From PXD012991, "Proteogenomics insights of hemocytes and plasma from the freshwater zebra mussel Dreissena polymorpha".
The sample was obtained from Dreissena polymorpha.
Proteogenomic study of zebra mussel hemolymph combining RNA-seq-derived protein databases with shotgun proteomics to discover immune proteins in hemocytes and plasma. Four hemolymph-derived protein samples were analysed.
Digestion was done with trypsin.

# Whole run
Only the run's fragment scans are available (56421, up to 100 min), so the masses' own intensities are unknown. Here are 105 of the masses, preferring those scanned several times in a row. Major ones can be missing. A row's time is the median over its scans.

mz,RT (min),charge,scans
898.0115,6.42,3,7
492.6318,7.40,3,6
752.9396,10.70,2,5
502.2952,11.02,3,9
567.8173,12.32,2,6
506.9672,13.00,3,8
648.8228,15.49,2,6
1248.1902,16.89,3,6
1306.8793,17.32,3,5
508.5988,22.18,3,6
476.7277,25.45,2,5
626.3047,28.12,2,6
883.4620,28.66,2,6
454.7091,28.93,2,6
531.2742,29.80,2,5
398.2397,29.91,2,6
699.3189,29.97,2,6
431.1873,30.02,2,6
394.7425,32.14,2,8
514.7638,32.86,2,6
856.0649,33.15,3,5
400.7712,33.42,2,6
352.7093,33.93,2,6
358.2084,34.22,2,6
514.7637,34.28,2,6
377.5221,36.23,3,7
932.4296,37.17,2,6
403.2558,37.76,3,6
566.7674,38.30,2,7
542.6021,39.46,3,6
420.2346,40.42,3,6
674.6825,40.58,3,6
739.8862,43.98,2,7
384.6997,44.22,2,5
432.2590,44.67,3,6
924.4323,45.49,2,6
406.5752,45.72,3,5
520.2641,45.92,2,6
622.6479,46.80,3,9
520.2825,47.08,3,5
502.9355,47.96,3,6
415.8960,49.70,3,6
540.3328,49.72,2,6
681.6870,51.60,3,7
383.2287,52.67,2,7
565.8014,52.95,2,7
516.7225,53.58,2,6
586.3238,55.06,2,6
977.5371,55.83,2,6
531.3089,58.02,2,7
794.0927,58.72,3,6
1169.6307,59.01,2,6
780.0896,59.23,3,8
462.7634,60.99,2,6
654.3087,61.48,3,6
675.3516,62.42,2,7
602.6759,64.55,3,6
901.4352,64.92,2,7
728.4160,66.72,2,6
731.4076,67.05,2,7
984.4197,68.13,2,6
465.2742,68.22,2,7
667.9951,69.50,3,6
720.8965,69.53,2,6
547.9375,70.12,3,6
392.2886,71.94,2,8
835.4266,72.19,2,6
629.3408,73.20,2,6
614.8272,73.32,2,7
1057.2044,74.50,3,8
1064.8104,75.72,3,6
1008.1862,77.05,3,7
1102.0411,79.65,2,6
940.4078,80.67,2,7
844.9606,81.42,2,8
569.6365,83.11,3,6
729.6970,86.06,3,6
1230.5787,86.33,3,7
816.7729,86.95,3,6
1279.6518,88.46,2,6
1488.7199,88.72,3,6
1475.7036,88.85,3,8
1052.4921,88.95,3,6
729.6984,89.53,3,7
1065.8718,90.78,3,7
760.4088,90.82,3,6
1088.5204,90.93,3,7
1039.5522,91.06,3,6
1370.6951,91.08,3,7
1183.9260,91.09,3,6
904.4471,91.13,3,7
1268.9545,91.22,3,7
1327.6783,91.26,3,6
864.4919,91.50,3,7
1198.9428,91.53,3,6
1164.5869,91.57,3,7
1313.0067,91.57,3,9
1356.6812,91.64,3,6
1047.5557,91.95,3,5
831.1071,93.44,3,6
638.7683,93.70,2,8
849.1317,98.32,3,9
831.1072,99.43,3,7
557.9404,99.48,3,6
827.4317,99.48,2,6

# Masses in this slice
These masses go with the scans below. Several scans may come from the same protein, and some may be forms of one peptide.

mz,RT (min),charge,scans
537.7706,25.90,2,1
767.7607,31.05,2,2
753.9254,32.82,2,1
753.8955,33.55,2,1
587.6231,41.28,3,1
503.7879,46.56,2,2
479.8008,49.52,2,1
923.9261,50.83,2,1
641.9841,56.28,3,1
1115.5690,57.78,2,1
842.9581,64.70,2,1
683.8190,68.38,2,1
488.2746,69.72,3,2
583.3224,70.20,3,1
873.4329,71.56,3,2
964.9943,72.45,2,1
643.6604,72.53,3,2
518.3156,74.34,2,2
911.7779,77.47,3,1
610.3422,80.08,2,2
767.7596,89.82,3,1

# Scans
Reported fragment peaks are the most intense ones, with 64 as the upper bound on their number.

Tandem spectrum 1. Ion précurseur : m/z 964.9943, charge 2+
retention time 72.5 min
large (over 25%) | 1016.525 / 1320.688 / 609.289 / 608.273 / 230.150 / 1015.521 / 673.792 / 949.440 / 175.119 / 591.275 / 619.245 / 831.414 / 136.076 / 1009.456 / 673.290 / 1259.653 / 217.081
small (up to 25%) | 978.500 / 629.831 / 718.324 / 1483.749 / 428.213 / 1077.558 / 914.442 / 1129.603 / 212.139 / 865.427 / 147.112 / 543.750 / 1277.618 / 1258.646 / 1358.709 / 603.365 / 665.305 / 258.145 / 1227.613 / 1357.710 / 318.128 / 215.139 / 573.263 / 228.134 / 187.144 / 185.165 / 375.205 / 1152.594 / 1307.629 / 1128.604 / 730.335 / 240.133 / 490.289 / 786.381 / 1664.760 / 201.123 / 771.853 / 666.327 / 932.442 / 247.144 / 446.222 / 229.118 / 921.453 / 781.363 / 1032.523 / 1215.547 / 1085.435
Assignments: y1 +K = 147.11, y4 +TIE = 490.29, y5 +I = 603.37, y10 = 1152.59, y12 +PA = 1320.69, y13 +Y = 1483.75, b2 +TD = 217.08, b3 +T = 318.13, b4 +K = 446.22, b5 +Y = 609.29, y2-H2O = 258.15, y9-H2O = 1077.56, b4-H2O = 428.21, b5-H2O = 591.28, imm. Y = 136.08
Assignment: TDTKYPAGFMDVITIEK
Chance of being right: 0.90
Alternatives: n/a
Protein: 40S ribosomal protein S4 (DPMN_049234, A0A9D4HLY9)

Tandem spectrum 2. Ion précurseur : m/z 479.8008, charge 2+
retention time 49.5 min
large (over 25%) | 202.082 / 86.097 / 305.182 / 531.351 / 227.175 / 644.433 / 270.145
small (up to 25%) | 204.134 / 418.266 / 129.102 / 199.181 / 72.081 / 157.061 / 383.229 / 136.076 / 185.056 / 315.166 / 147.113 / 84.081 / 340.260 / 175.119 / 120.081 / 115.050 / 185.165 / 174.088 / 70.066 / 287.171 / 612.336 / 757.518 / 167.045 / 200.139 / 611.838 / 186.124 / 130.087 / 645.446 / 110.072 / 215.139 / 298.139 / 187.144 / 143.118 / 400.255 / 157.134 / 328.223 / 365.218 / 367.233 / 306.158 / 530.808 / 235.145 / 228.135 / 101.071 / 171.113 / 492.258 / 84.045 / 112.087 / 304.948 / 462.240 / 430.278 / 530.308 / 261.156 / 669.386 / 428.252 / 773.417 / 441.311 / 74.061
Assignments: y1 +K = 147.11, y2 +G = 204.13, y3 +T = 305.18, y4 +I = 418.27, y5 +I = 531.35, y6 +I = 644.43, y7 +I = 757.52, b2 +SN = 202.08, b3 +I = 315.17, b4 +I = 428.25, y1-H2O = 129.10, y1-NH3 = 130.09, y2-H2O = 186.12, y4-H2O = 400.26, b2-NH3 = 185.06, b3-NH3 = 298.14, a2 = 174.09, a3 = 287.17, int IT-CO = 187.14, int II-CO = 199.18, int NI-CO = 200.14, int IT = 215.14, int II = 227.18, int NI = 228.14, int IIT = 328.22, int III = 340.26, int IIIT = 441.31, imm. T = 74.06, imm. K-NH3 = 84.08, imm. L/I = 86.10
Assignment: SNIIIITGK
Chance of being right: 0.99
Alternatives: n/a
Protein: K Homology domain-containing protein (DPMN_129122, A0A9D4H8G3)

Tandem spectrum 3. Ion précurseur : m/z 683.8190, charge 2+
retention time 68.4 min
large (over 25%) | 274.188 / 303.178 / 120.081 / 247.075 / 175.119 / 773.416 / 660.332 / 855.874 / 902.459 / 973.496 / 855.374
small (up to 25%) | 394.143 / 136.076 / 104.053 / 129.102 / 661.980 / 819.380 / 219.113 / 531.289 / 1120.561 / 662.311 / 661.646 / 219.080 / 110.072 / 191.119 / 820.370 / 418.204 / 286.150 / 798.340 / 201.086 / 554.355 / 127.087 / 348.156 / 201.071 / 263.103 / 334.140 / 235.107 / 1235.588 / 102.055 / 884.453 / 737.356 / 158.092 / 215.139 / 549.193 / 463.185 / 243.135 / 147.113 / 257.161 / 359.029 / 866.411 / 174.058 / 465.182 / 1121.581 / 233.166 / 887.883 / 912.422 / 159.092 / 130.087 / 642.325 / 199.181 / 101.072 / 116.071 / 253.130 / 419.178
Assignments: y1 +R = 175.12, y2 +Q = 303.18, y3 +D = 418.20, y4 +I = 531.29, y5 +E = 660.33, y6 +I = 773.42, y7 +E = 902.46, y8 +A = 973.50, y9 +F = 1120.56, y10 +D = 1235.59, b2 +MD = 247.08, b3 +F = 394.14, b4 +A = 465.18, y1-NH3 = 158.09, y2-NH3 = 286.15, y5-H2O = 642.33, y7-H2O = 884.45, a2 = 219.08, int FA-CO = 191.12, int AE = 201.09, int EI-CO = 215.14, int FA = 219.11, int DF-CO = 235.11, int EI = 243.14, int DF = 263.10, int DFA = 334.14, int FAE = 348.16, int DFAE = 463.19, imm. Q = 101.07, imm. E = 102.06, imm. M = 104.05, imm. F = 120.08
Assignment: MDFAEIEIDQR
Chance of being right: 0.99
Alternatives: n/a
Protein: K Homology domain-containing protein (DPMN_129122, A0A9D4H8G3)

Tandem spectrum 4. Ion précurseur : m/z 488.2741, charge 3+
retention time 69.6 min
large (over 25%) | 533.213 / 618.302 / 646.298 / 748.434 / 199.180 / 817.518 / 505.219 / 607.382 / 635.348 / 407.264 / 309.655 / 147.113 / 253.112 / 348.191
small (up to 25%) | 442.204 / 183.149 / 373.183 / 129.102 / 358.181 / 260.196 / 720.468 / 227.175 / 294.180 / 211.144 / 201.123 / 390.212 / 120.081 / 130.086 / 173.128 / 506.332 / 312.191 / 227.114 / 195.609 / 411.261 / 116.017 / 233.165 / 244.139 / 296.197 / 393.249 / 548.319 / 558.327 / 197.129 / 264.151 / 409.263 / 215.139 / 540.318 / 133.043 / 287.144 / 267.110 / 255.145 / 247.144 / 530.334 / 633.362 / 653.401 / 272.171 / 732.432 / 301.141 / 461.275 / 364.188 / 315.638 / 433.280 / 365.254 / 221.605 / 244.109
Assignments: y1 +K = 147.11, y2 +L = 260.20, y3 +F = 407.26, y4 +V = 506.33, y5 +T = 607.38, y6 +L = 720.47, y7 +P = 817.52, y7^2 = 409.26, b2 +SR = 244.14, b3 +E = 373.18, b4 +C[+57.0215] = 533.21, b4^2 = 267.11, b5 +L = 646.30, y1-H2O = 129.10, y1-NH3 = 130.09, b2-NH3 = 227.11, a4 = 505.22, a5 = 618.30, int PLT-H2O = 294.18, int PLT = 312.19, int TVF = 348.19, int PLTV = 411.26, int LTVF = 461.28, int PLTVF = 558.33, imm. F = 120.08, imm. C(cam) = 133.04
Assignment: SREC[+57.0215]LPLTVFLK
Chance of being right: 0.99
Alternatives: n/a
Protein: 40S ribosomal protein S4 (DPMN_049234, A0A9D4HLY9)

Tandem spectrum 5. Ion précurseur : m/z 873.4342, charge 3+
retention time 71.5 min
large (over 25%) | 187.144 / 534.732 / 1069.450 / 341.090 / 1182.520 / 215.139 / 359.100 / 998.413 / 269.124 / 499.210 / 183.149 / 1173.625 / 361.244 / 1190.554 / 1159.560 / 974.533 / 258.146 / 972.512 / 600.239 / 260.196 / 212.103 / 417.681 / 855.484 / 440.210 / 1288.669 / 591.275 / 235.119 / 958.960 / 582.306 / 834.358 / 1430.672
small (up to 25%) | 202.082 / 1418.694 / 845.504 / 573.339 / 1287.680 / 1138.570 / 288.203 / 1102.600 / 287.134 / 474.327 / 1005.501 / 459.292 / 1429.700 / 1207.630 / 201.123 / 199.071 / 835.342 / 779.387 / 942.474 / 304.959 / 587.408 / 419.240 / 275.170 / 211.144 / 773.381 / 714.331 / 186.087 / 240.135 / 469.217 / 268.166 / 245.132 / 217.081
Assignments: y2 +IK = 260.20, y3 +T = 361.24, y4 +L = 474.33, y5 +L = 587.41, y7 +EE = 845.50, y8 +E = 974.53, y9 +Q = 1102.60, y10 +A = 1173.63, y11 +N = 1287.68, y12 +M = 1418.69, b2-NH3 = 199.07, b3-NH3 = 359.10, b5-H2O = 600.24, b7-H2O = 834.36, b7-NH3 = 835.34, b7-H2O^2 = 417.68, b8-NH3 = 998.41, b8-H2O^2 = 499.21, b9-NH3 = 1069.45, b9-H2O^2 = 534.73, b10-NH3 = 1182.52, b10-H2O^2 = 591.28, int NA = 186.09, int LT-CO = 187.14, int LT = 215.14, int PH = 235.12, int IM = 245.13, int PHYA = 469.22, int PHYAI = 582.31
Assignment: QSC[+57.0215]IEPHYAIMNAQEEELLTIK selected as M+1
Chance of being right: 0.65
Alternatives: Q[+0.9840]SC[+57.0215]IEPHYAIMNAQEEELLTIK 0.20
Protein: Phospholipid scramblase (DPMN_157694, A0A9D4ILA2)

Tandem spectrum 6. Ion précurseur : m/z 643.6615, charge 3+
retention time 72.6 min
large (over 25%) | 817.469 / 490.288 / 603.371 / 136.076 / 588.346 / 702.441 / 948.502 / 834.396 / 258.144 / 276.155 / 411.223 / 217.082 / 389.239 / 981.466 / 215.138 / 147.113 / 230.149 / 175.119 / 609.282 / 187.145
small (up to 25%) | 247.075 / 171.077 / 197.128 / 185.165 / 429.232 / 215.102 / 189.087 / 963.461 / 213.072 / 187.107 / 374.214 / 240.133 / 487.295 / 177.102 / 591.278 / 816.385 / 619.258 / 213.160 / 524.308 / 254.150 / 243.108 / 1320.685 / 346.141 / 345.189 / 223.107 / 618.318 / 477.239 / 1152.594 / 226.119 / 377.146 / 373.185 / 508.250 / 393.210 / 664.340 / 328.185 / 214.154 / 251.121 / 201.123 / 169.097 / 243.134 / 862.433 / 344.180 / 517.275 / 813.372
The same neutral mass as scan 1, in a different charge state and at about the same time. Recurring here: that scan's b2, b5, y1, y4, y5, y10 and y12.
Assignments: y1 +K = 147.11, y2 +E = 276.16, y3 +I = 389.24, y4 +T = 490.29, y5 +I = 603.37, y6 +V = 702.44, y7 +D = 817.47, y8 +M = 948.50, y10 +GF = 1152.59, y12 +PA = 1320.69, b2 +TD = 217.08, b5 +TKY = 609.28, b8 +PAG = 834.40, b9 +F = 981.47, y2-H2O = 258.14, b4-NH3^2 = 215.10, b5-H2O = 591.28, b8-H2O = 816.39, b9-H2O = 963.46, a2 = 189.09, int PA = 169.10, int VI-CO = 185.17, int IT-CO = 187.15, int IT-H2O = 197.13, int VI = 213.16, int IT = 215.14, int PAG = 226.12, int TK = 230.15, int IE = 243.13, int MD = 247.08, int DVI = 328.19, int TIE = 344.18, int MDV = 346.14, int PAGF = 373.19, int TKY = 393.21, int DVIT = 429.23, int PAGFMD = 619.26, imm. Y = 136.08
Assignment: TDTKYPAGFMDVITIEK
Chance of being right: 0.99
Alternatives: n/a
Protein: 40S ribosomal protein S4 (DPMN_049234, A0A9D4HLY9)

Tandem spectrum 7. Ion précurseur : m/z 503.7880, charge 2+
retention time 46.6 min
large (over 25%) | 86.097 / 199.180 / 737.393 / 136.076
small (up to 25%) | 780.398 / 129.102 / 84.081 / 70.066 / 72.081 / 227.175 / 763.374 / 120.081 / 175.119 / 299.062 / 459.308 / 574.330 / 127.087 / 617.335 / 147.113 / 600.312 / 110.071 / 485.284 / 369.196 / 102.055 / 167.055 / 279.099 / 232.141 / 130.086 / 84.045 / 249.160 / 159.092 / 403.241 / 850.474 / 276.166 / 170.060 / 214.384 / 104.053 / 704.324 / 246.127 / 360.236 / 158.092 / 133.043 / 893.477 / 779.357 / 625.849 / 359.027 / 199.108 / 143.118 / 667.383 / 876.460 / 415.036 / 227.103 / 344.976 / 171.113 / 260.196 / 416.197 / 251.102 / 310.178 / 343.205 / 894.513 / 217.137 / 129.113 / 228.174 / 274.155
Assignments: y1 +R = 175.12, y2 +G = 232.14, y3 +K[+43.0058] = 403.24, y5 +DV = 617.34, y6 +Y = 780.40, y7 +L = 893.48, b2 +LL = 227.18, y1-NH3 = 158.09, y4-NH3 = 485.28, y5-NH3 = 600.31, y6-NH3 = 763.37, y7-NH3 = 876.46, a2 = 199.18, int YD-CO = 251.10, int YD = 279.10, imm. V = 72.08, imm. L/I = 86.10, imm. R = 129.11, imm. Y = 136.08
Assignment: LLYDVK[+43.0058]GR
Chance of being right: 0.70
Alternatives: none of these 0.30
Protein: 40S ribosomal protein S4 (DPMN_049234, A0A9D4HLY9), if the peptide is right

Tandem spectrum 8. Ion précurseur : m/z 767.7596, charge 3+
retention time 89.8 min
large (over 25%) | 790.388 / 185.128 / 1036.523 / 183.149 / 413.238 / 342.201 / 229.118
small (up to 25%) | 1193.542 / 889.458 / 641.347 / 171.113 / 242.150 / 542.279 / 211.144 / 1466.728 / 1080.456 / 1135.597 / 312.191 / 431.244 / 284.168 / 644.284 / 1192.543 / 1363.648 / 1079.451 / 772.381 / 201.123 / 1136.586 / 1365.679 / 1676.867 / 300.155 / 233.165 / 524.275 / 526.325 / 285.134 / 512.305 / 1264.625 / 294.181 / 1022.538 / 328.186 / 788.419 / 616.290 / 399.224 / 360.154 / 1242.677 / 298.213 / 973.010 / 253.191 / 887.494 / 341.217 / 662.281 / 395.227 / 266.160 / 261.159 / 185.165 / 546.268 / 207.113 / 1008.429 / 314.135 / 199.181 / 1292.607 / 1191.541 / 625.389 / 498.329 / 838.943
Assignments: y2 +HK = 284.17, y3 +F = 431.24, y4 +D = 546.27, y6 +PF = 790.39, y7 +V = 889.46, y8 +F = 1036.52, y9 +V = 1135.60, y10 +E = 1264.63, y11 +T = 1365.68, y12 +T = 1466.73, y14 +PI = 1676.87, y14^2 = 838.94, b2 +AL = 185.13, b3 +L = 298.21, b4 +D = 413.24, b5 +L = 526.33, b6 +V = 625.39, y2-H2O = 266.16, y6-H2O = 772.38, b4-H2O = 395.23, a5 = 498.33, int PI-CO = 183.15, int LD-CO = 201.12, int PI = 211.14, int LD = 229.12, int FH = 285.13, int PIT-H2O = 294.18, int PIT = 312.19, int DLV = 328.19, int LLD = 342.20, int PFD = 360.15, int PITTE = 542.28, int PITTEV = 641.35, int PFDFH = 644.28
Assignment: ALLDLVPITTEVFVPFDFHK
Chance of being right: 0.99
Alternatives: n/a
Protein: K Homology domain-containing protein (DPMN_129122, A0A9D4H8G3)

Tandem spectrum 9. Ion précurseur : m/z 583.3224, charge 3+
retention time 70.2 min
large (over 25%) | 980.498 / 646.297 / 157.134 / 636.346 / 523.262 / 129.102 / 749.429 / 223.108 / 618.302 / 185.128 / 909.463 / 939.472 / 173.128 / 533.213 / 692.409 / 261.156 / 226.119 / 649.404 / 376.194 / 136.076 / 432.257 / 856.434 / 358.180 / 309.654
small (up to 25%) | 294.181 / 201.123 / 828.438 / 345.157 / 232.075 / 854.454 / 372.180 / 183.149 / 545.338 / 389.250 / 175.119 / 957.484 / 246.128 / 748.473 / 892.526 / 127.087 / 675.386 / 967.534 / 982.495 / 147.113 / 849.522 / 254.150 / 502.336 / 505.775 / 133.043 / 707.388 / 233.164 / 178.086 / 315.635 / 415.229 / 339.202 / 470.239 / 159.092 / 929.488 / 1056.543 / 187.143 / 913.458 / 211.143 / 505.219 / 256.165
Against scan 4, this peptide measures about 285.14 Da heavier. Shared peaks include that scan's b4, b5 and y1. Shifted by that mass: scan 4's y2 to 545.34 (y4 here), y3 to 692.41 (y5 here), y5 to 892.53 (y7 here).
Assignments: y1 +K = 147.11, y2 +N = 261.16, y3 +K[+43.0058] = 432.26, y4 +L = 545.34, y5 +F = 692.41, y7 +TV = 892.53, b4 = 533.21, b5 +L = 646.30, b6^2 +P = 372.18, b7 +L = 856.43, b8 +T = 957.48, b9 +V = 1056.54, y1-H2O = 129.10, y3-NH3 = 415.23, y5-NH3 = 675.39, b8-H2O = 939.47, b8-H2O^2 = 470.24, a4 = 505.22, a5 = 618.30, a7 = 828.44, a8 = 929.49, imm. C(cam) = 133.04
Assignment: SREC[+57.0215]LPLTVFLK[+43.0058]NK
Chance of being right: 0.90
Alternatives: n/a
Protein: 40S ribosomal protein S4 (DPMN_049234, A0A9D4HLY9)

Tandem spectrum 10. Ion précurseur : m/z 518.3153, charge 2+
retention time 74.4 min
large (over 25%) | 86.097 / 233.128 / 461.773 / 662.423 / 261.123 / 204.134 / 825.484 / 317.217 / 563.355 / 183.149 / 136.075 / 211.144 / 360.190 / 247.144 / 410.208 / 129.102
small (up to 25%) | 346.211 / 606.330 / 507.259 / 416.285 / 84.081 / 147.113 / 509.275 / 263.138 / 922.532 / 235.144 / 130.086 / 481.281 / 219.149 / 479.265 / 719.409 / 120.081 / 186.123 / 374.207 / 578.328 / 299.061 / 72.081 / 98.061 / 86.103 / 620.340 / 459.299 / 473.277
Assignments: y1 +K = 147.11, y2 +G = 204.13, y3 +I = 317.22, y4 +V = 416.29, y5 +F = 563.36, y6 +V = 662.42, y7 +Y = 825.48, y8 +P = 922.53, y8^2 = 461.77, b2 +LP = 211.14, b3 +Y = 374.21, b4 +V = 473.28, b5 +F = 620.34, b6 +V = 719.41, y1-H2O = 129.10, y1-NH3 = 130.09, y2-H2O = 186.12, a2 = 183.15, a3 = 346.21, int VF-CO = 219.15, int PY-CO = 233.13, int YV-CO = 235.14, int VF = 247.14, int PY = 261.12, int YV = 263.14, int PYV = 360.19, int YVF = 410.21, int VFVI = 459.30, int PYVF = 507.26, int YVFV = 509.28, int PYVFV = 606.33, imm. V = 72.08, imm. K-NH3 = 84.08, imm. L/I = 86.10, imm. F = 120.08, imm. Y = 136.08
Assignment: LPYVFVIGK
Chance of being right: 0.99
Alternatives: n/a
Protein: 40S ribosomal protein S4 (DPMN_049234, A0A9D4HLY9)

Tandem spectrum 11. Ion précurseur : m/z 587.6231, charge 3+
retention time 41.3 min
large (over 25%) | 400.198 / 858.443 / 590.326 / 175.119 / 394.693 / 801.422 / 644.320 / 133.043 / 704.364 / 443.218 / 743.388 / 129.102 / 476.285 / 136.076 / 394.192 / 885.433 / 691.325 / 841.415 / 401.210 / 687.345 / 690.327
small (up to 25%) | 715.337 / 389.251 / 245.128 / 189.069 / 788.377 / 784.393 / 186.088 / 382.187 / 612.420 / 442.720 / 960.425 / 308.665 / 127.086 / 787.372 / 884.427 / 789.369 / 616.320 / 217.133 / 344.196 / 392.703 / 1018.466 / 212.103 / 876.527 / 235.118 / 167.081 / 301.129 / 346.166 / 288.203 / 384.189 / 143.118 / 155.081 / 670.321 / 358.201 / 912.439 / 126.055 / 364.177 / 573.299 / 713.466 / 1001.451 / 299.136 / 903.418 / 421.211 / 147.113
Assignments: y1 +R = 175.12, y2 +I = 288.20, y3 +T = 389.25, y4 +S = 476.29, y5 +N = 590.33, y6 +N = 704.36, y7 +P = 801.42, y7^2 = 401.21, y8 +G = 858.44, y9 +C[+57.0215] = 1018.47, b3 +VYH = 400.20, b5 +PF = 644.32, b6 +V = 743.39, b7 +C[+57.0215] = 903.42, y5-NH3 = 573.30, y6-NH3 = 687.35, y7-NH3 = 784.39, y7-NH3^2 = 392.70, y8-NH3 = 841.42, y8-NH3^2 = 421.21, y9-NH3 = 1001.45, b2-H2O = 245.13, b3-H2O = 382.19, int GP-CO = 127.09, int GP = 155.08, int PN = 212.10, int HP = 235.12, int YH = 301.13, int PFV = 344.20, imm. C(cam) = 133.04, imm. Y = 136.08
Assignment: VYHPFVC[+57.0215]GPNNSTIR
Chance of being right: 0.99
Alternatives: n/a
Protein: K Homology domain-containing protein (DPMN_129122, A0A9D4H8G3)

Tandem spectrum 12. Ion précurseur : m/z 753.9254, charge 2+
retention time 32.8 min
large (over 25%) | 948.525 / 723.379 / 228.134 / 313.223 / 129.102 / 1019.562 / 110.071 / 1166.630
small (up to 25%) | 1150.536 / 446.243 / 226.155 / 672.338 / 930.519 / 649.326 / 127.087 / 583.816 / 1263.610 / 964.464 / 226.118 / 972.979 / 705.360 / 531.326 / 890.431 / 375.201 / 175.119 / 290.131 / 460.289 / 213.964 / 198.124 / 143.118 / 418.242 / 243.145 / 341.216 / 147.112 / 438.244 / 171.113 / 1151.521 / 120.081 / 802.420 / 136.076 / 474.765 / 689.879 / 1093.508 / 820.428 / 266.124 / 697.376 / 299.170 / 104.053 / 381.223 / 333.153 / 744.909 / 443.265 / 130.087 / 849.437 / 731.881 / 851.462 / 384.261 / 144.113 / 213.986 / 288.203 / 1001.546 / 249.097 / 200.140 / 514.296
Assignments: y1 +K = 147.11, y3 +PH = 381.22, y4 +G = 438.24, y7 +PST = 723.38, y8 +K = 851.46, y9 +P = 948.53, y9^2 = 474.77, y10 +A = 1019.56, y11 +F = 1166.63, y11^2 = 583.82, y14^2 +GGI = 697.38, b2 +LG = 171.11, b3 +G = 228.13, b4 +I = 341.22, y1-H2O = 129.10, y1-NH3 = 130.09, y7-H2O = 705.36, y9-H2O = 930.52, y10-H2O = 1001.55, a2 = 143.12, a3 = 200.14, a4 = 313.22, precursor-H2O^2 = 744.91, int PK = 226.16, int GGIF = 375.20, imm. H = 110.07, imm. F = 120.08
Assignment: LGGIFAPKPSTGPHK
Chance of being right: 0.99
Alternatives: n/a
Protein: 40S ribosomal protein S4 (DPMN_049234, A0A9D4HLY9)

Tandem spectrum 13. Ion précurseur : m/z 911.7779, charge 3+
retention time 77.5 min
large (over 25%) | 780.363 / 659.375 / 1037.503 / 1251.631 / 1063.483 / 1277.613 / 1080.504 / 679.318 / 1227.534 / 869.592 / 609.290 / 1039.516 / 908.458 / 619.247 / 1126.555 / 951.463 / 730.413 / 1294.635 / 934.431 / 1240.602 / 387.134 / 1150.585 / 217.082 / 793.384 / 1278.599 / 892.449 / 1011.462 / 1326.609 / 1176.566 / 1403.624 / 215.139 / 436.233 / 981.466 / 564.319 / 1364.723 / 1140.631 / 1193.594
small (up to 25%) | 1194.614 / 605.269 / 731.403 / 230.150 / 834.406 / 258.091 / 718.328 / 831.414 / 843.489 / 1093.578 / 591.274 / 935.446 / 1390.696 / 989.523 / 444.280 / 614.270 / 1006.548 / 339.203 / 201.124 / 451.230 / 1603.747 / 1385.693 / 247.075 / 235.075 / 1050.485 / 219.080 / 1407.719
Compared with scan 1, this peptide measures about 804.34 Da heavier. The peaks in common include that scan's b2 and b5. Moved by the same mass: scan 1's y1 to 951.46 (y7 here), y4 to 1294.64 (y10 here), y5 to 1407.72 (y11 here).
Assignments: y3 +NFR = 436.23, y5 +NE = 679.32, y6 +T = 780.36, y7 +K[+43.0058] = 951.46, y8 +E = 1080.50, y9 +I = 1193.59, y10 +T = 1294.64, y11 +I = 1407.72, b2 +TD = 217.08, b5 +TKY = 609.29, b8 +PAG = 834.41, b9 +F = 981.47, b11 +MD = 1227.53, b11^2 = 614.27, b12 +V = 1326.61, y7-NH3 = 934.43, y8-NH3 = 1063.48, y9-NH3 = 1176.57, y10-NH3 = 1277.61, y11-NH3 = 1390.70, b5-H2O = 591.27, b11-H2O^2 = 605.27, int IT = 215.14, int MD-CO = 219.08, int TK = 230.15, int MD = 247.08
Assignment: TDTKYPAGFMDVITIEK[+43.0058]TNENFR
Chance of being right: 0.90
Alternatives: n/a
Protein: 40S ribosomal protein S4 (DPMN_049234, A0A9D4HLY9)

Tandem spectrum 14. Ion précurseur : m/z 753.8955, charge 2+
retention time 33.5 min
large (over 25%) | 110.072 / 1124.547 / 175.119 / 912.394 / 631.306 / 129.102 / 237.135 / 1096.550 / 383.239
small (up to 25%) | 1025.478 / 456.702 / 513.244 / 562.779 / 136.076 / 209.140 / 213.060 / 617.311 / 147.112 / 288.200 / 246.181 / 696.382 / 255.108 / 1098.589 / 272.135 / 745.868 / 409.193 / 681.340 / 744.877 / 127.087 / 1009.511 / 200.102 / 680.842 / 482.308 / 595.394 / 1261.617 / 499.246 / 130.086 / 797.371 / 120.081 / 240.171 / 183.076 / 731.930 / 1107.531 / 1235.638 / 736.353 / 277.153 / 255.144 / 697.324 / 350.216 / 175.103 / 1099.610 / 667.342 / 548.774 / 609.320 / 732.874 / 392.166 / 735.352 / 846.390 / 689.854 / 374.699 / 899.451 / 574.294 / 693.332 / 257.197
Assignments: y1 +K = 147.11, y2 +V = 246.18, y3 +H = 383.24, y4 +V = 482.31, y5 +I = 595.39, y10 = 1098.59, y12^2 +RH = 696.38, b2 +DR = 272.14, b3 +H = 409.19, b7 = 797.37, b8 +D = 912.39, b8^2 = 456.70, b9 +I = 1025.48, b9^2 = 513.24, b10 +V = 1124.55, b10^2 = 562.78, b11 +H = 1261.62, b11^2 = 631.31, b12^2 +V = 680.84, y1-H2O = 129.10, y1-NH3 = 130.09, y11-H2O^2 = 609.32, b2-NH3 = 255.11, b3-NH3 = 392.17, b10-NH3 = 1107.53, a10 = 1096.55, int VH-CO = 209.14, int VH = 237.14, int IVH = 350.22, imm. H = 110.07, imm. F = 120.08, b12^2 isotope = 681.34
Assignment: DRHPGSFDIVHVK
Chance of being right: 0.99
Alternatives: n/a
Protein: 40S ribosomal protein S4 (DPMN_049234, A0A9D4HLY9)

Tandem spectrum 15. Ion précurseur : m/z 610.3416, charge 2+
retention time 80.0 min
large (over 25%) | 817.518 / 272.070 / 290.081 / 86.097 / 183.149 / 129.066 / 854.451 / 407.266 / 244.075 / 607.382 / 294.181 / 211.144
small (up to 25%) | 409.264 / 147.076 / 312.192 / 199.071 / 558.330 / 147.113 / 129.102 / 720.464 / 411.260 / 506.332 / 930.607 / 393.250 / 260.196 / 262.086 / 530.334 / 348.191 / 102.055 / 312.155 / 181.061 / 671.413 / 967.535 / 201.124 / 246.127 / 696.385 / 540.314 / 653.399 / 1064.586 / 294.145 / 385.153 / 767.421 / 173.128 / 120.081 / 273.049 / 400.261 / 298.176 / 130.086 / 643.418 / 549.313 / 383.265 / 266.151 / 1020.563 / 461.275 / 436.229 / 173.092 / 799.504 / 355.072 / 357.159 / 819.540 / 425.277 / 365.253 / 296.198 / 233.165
Against scan 4, the neutral mass is about 243.13 Da lighter. The peaks in common include scan 4's y1, y2, y3, y4, y5, y6, y7 and y7^2. Moved by the same mass: that scan's b4 to 290.08 (b2 here).
Assignments: y1 +K = 147.11, y2 +L = 260.20, y3 +F = 407.27, y4 +V = 506.33, y5 +T = 607.38, y6 +L = 720.46, y7 +P = 817.52, y7^2 = 409.26, y8 +L = 930.61, b2 +EC[+57.0215] = 290.08, y1-H2O = 129.10, y1-NH3 = 130.09, y7-H2O = 799.50, y7-H2O^2 = 400.26, b2-H2O = 272.07, b3-H2O = 385.15, a1 = 102.06, a2 = 262.09, int TV-CO = 173.13, int LP-CO = 183.15, int TV = 201.12, int LP = 211.14, int PLT-H2O = 294.18, int PLT = 312.19, int TVF = 348.19, int PLTV = 411.26, int LPLT = 425.28, int LTVF = 461.28, int PLTVF = 558.33, int PLTVFL = 671.41, imm. L/I = 86.10, imm. F = 120.08
Assignment: EC[+57.0215]LPLTVFLK
Chance of being right: 0.99
Alternatives: n/a
Protein: 40S ribosomal protein S4 (DPMN_049234, A0A9D4HLY9)

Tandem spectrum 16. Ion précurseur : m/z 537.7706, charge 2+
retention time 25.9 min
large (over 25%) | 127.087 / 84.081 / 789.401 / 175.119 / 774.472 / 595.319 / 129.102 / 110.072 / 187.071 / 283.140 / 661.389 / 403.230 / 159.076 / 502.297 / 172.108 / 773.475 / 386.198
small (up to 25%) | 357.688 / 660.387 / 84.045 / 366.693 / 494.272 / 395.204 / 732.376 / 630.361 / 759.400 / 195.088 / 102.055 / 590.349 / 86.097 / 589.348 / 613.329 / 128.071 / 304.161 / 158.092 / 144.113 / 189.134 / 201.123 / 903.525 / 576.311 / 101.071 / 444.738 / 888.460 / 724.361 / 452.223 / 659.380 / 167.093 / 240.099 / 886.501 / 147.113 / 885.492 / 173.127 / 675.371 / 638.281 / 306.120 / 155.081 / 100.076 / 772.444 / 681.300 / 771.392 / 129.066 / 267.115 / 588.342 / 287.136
Assignments: y1 +R = 175.12, y4 +FAT = 494.27, y5 +T = 595.32, y6 +H = 732.38, y6^2 = 366.69, y7 +G = 789.40, y7^2 = 395.20, y8 +V = 888.46, y8^2 = 444.74, b2 +DA = 187.07, y1-NH3 = 158.09, y6-H2O^2 = 357.69, y7-H2O = 771.39, y7-H2O^2 = 386.20, a2 = 159.08, imm. H = 110.07
Assignment: DAVGHTFATR
Chance of being right: 0.99
Alternatives: n/a
Protein: 40S ribosomal protein S4 (DPMN_049234, A0A9D4HLY9)

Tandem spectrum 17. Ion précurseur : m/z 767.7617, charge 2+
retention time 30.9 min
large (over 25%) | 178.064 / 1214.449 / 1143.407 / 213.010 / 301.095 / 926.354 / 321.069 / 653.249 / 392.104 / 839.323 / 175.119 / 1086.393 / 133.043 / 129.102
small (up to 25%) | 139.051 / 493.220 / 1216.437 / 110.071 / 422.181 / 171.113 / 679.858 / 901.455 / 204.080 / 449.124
Assignments: y1 +R = 175.12, y3 +C[+57.0215]S = 422.18, y4 +A = 493.22, y5 +C[+57.0215] = 653.25, y6 +W = 839.32, y7 +S = 926.35, y8 +C[+57.0215] = 1086.39, y9 +G = 1143.41, y10 +A = 1214.45, b2 +C[+57.0215]C[+57.0215] = 321.07, b3 +A = 392.10, b4 +G = 449.12, a1 = 133.04
Assignment: C[+57.0215]C[+57.0215]AGC[+57.0215]SWC[+57.0215]AC[+57.0215]SR
Chance of being right: 0.99
Alternatives: n/a
Protein: Phospholipid scramblase (DPMN_157694, A0A9D4ILA2)

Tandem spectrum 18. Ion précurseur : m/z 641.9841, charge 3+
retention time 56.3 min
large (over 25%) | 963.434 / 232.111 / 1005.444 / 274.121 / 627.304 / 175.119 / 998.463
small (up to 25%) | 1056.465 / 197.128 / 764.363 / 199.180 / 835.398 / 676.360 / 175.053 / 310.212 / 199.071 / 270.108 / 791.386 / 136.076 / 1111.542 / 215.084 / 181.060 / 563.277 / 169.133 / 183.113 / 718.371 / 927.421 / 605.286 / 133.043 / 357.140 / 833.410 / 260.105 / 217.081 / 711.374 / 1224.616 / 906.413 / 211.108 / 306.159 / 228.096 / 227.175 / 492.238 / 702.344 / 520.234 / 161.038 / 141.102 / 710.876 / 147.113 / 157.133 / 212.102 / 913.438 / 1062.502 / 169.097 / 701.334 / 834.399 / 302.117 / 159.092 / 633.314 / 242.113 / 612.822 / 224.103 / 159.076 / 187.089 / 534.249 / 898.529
Assignments: y1 +R = 175.12, y5 = 627.30, y6 +H = 764.36, y7 +A = 835.40, y8 +Y = 998.46, y9 +L = 1111.54, y10 +L = 1224.62, y10^2 = 612.82, y12^2 +PV = 710.88, b2 +[+42.0106]-SS = 217.08, b2-H2O = 199.07, b3-H2O = 270.11, b4-H2O = 357.14, int PVL = 310.21, imm. Y = 136.08, y12^2 isotope = 711.37
Assignment: [+42.0106]-SSASEPVLLYAHPSMHR
Chance of being right: 0.99
Alternatives: n/a
Protein: Phosphoribosyltransferase domain-containing protein (DPMN_158781, A0A9D4EM07)

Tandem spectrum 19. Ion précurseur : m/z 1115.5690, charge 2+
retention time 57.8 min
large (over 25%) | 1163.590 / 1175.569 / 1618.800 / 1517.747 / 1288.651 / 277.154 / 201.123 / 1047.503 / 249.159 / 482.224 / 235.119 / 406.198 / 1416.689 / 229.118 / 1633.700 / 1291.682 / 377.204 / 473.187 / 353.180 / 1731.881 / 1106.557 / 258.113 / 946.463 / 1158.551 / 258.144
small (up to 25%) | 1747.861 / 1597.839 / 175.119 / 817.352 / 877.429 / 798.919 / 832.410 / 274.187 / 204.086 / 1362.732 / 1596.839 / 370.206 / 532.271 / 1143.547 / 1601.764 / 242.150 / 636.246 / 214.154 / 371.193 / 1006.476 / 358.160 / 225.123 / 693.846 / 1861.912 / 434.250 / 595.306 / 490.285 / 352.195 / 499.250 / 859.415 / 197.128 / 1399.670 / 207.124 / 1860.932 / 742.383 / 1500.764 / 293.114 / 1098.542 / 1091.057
Assignments: y1 +R = 175.12, y2 +V = 274.19, y4 +EE = 532.27, y7 +SNV = 832.41, y8 +N = 946.46, y9 +T = 1047.50, y10 +Q = 1175.57, y11 +I = 1288.65, y12 +Q = 1416.69, y13 +T = 1517.75, y14 +T = 1618.80, y15 +L = 1731.88, y16 +E = 1860.93, b2 +QL = 242.15, b3 +Q = 370.21, b4 +E = 499.25, y10-NH3 = 1158.55, y12-NH3 = 1399.67, y14-NH3 = 1601.76, b2-NH3 = 225.12, b3-H2O = 352.20, b3-NH3 = 353.18, b4-NH3 = 482.22, b5-NH3 = 595.31, a2 = 214.15, precursor-H2O^2 = 1106.56, int LQE = 371.19
Assignment: QLQELTTQIQTNSNVEEVR
Chance of being right: 0.99
Alternatives: n/a
Protein: K Homology domain-containing protein (DPMN_129122, A0A9D4H8G3)
Further peaks fit a co-eluting peptide: DLEDYKIEHGTIIGYPHAKPYEGNLLTEK (3+), giving b2 = 229.12, b3 = 358.16, y3 = 377.20, b4 = 473.19, y4 = 490.29, b5 = 636.25, b7 = 877.43, b8 = 1006.48, y10 = 1163.59, y11 = 1291.68, y12 = 1362.73, y14 = 1596.84

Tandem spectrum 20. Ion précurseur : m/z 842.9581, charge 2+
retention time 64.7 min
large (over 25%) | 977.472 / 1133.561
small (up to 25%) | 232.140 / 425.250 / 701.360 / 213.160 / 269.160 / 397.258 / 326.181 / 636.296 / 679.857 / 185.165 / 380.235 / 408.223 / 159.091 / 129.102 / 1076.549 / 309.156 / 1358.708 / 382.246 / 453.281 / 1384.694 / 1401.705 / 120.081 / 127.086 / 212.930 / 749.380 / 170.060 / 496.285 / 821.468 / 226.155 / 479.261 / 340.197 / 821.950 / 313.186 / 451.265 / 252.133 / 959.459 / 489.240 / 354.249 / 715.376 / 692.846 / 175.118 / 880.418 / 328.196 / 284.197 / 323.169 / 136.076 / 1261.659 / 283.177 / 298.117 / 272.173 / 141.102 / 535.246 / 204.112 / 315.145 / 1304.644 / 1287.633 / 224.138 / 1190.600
Assignments: y1 +R = 175.12, y2 +G = 232.14, y5 +TSD = 535.25, y6 +T = 636.30, y7 +I = 749.38, y8 +M = 880.42, y9 +P = 977.47, y9^2 = 489.24, y10 +V = 1076.55, y11 +G = 1133.56, y13 +PK[+43.0058] = 1401.71, y13^2 = 701.36, b2 +LV = 213.16, b3 +A = 284.20, y9-H2O = 959.46, y12-NH3 = 1287.63, y13-NH3 = 1384.69, y13-NH3^2 = 692.85, a2 = 185.17, int PK[+43.0058] = 269.16, int PK[+43.0058]G = 326.18, int K[+43.0058]GV = 328.20, int APK[+43.0058] = 340.20, int PK[+43.0058]GV = 425.25
Assignment: LVAPK[+43.0058]GVPMITTSDGR
Chance of being right: 0.90
Alternatives: n/a
Protein: 40S ribosomal protein S4 (DPMN_049234, A0A9D4HLY9)

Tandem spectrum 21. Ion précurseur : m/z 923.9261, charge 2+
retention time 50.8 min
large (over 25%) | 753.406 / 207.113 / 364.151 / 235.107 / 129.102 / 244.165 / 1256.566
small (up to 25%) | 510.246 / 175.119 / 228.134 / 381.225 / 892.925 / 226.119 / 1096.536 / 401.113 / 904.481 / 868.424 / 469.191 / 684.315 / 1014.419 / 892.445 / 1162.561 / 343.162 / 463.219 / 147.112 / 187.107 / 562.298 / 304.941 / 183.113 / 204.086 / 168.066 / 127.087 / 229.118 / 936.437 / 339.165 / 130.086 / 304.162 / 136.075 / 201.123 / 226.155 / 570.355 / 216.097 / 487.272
Assignments: y1 +K = 147.11, y2 +P = 244.17, y3 +H = 381.23, y6 +PQF = 753.41, y7 +D = 868.42, y9 +EV = 1096.54, y10 +C[+57.0215] = 1256.57, b2 +SF = 235.11, b3 +E = 364.15, b4 +V = 463.22, y1-H2O = 129.10, y1-NH3 = 130.09, y2-H2O = 226.16, y11-NH3^2 = 684.32, a2 = 207.11, int EV-CO = 201.12, int PQ = 226.12, int VQ = 228.13, int EV = 229.12, int PQFH = 510.25
Assignment: SFEVQC[+57.0215]EVDPQFHPK
Chance of being right: 0.99
Alternatives: n/a
Protein: K Homology domain-containing protein (DPMN_129122, A0A9D4H8G3)

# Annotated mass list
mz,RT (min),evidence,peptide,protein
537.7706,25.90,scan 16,DAVGHTFATR,40S ribosomal protein S4 (A0A9D4HLY9)
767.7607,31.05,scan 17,C[+57.0215]C[+57.0215]AGC[+57.0215]SWC[+57.0215]AC[+57.0215]SR,Phospholipid scramblase (A0A9D4ILA2)
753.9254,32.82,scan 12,LGGIFAPKPSTGPHK,40S ribosomal protein S4 (A0A9D4HLY9)
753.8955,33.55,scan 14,DRHPGSFDIVHVK,40S ribosomal protein S4 (A0A9D4HLY9)
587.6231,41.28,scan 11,VYHPFVC[+57.0215]GPNNSTIR,K Homology domain-containing protein (A0A9D4H8G3)
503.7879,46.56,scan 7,LLYDVK[+43.0058]GR (uncertain),"40S ribosomal protein S4 (A0A9D4HLY9), if the peptide is right"
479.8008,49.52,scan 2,SNIIIITGK,K Homology domain-containing protein (A0A9D4H8G3)
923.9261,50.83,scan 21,SFEVQC[+57.0215]EVDPQFHPK,K Homology domain-containing protein (A0A9D4H8G3)
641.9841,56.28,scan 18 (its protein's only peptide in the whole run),[+42.0106]-SSASEPVLLYAHPSMHR,Phosphoribosyltransferase domain-containing protein (A0A9D4EM07) (rests on one peptide)
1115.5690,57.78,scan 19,QLQELTTQIQTNSNVEEVR,K Homology domain-containing protein (A0A9D4H8G3)
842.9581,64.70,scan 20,LVAPK[+43.0058]GVPMITTSDGR,40S ribosomal protein S4 (A0A9D4HLY9)
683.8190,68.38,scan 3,MDFAEIEIDQR,K Homology domain-containing protein (A0A9D4H8G3)
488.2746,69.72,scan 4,SREC[+57.0215]LPLTVFLK,40S ribosomal protein S4 (A0A9D4HLY9)
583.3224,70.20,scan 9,SREC[+57.0215]LPLTVFLK[+43.0058]NK,40S ribosomal protein S4 (A0A9D4HLY9)
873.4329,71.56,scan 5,QSC[+57.0215]IEPHYAIMNAQEEELLTIK selected as M+1 (uncertain),Phospholipid scramblase (A0A9D4ILA2)
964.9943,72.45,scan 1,TDTKYPAGFMDVITIEK,40S ribosomal protein S4 (A0A9D4HLY9)
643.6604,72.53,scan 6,TDTKYPAGFMDVITIEK,40S ribosomal protein S4 (A0A9D4HLY9)
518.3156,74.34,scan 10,LPYVFVIGK,40S ribosomal protein S4 (A0A9D4HLY9)
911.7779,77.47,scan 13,TDTKYPAGFMDVITIEK[+43.0058]TNENFR,40S ribosomal protein S4 (A0A9D4HLY9)
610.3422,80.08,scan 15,EC[+57.0215]LPLTVFLK,40S ribosomal protein S4 (A0A9D4HLY9)
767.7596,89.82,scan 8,ALLDLVPITTEVFVPFDFHK,K Homology domain-containing protein (A0A9D4H8G3)

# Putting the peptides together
- Scans 1, 4, 6, 9, 10, 12, 13, 14, 15, 16 and 20: 10 peptides of 40S ribosomal protein S4 (DPMN_049234, A0A9D4HLY9). These scans cover residues 24-52, 79-101, 131-146 and 200-231 of its 262 residues. Scan 7 may belong here too.
- Scans 2, 3, 8, 11, 19 and 21: 6 peptides of K Homology domain-containing protein (DPMN_129122, A0A9D4H8G3). These scans cover residues 154-168, 357-367, 637-655, 858-866, 876-895 and 962-976 of its 1188 residues.
- Scans 5 and 17: 2 peptides of Phospholipid scramblase (DPMN_157694, A0A9D4ILA2). These scans cover residues 170-181 and 204-225 of its 300 residues.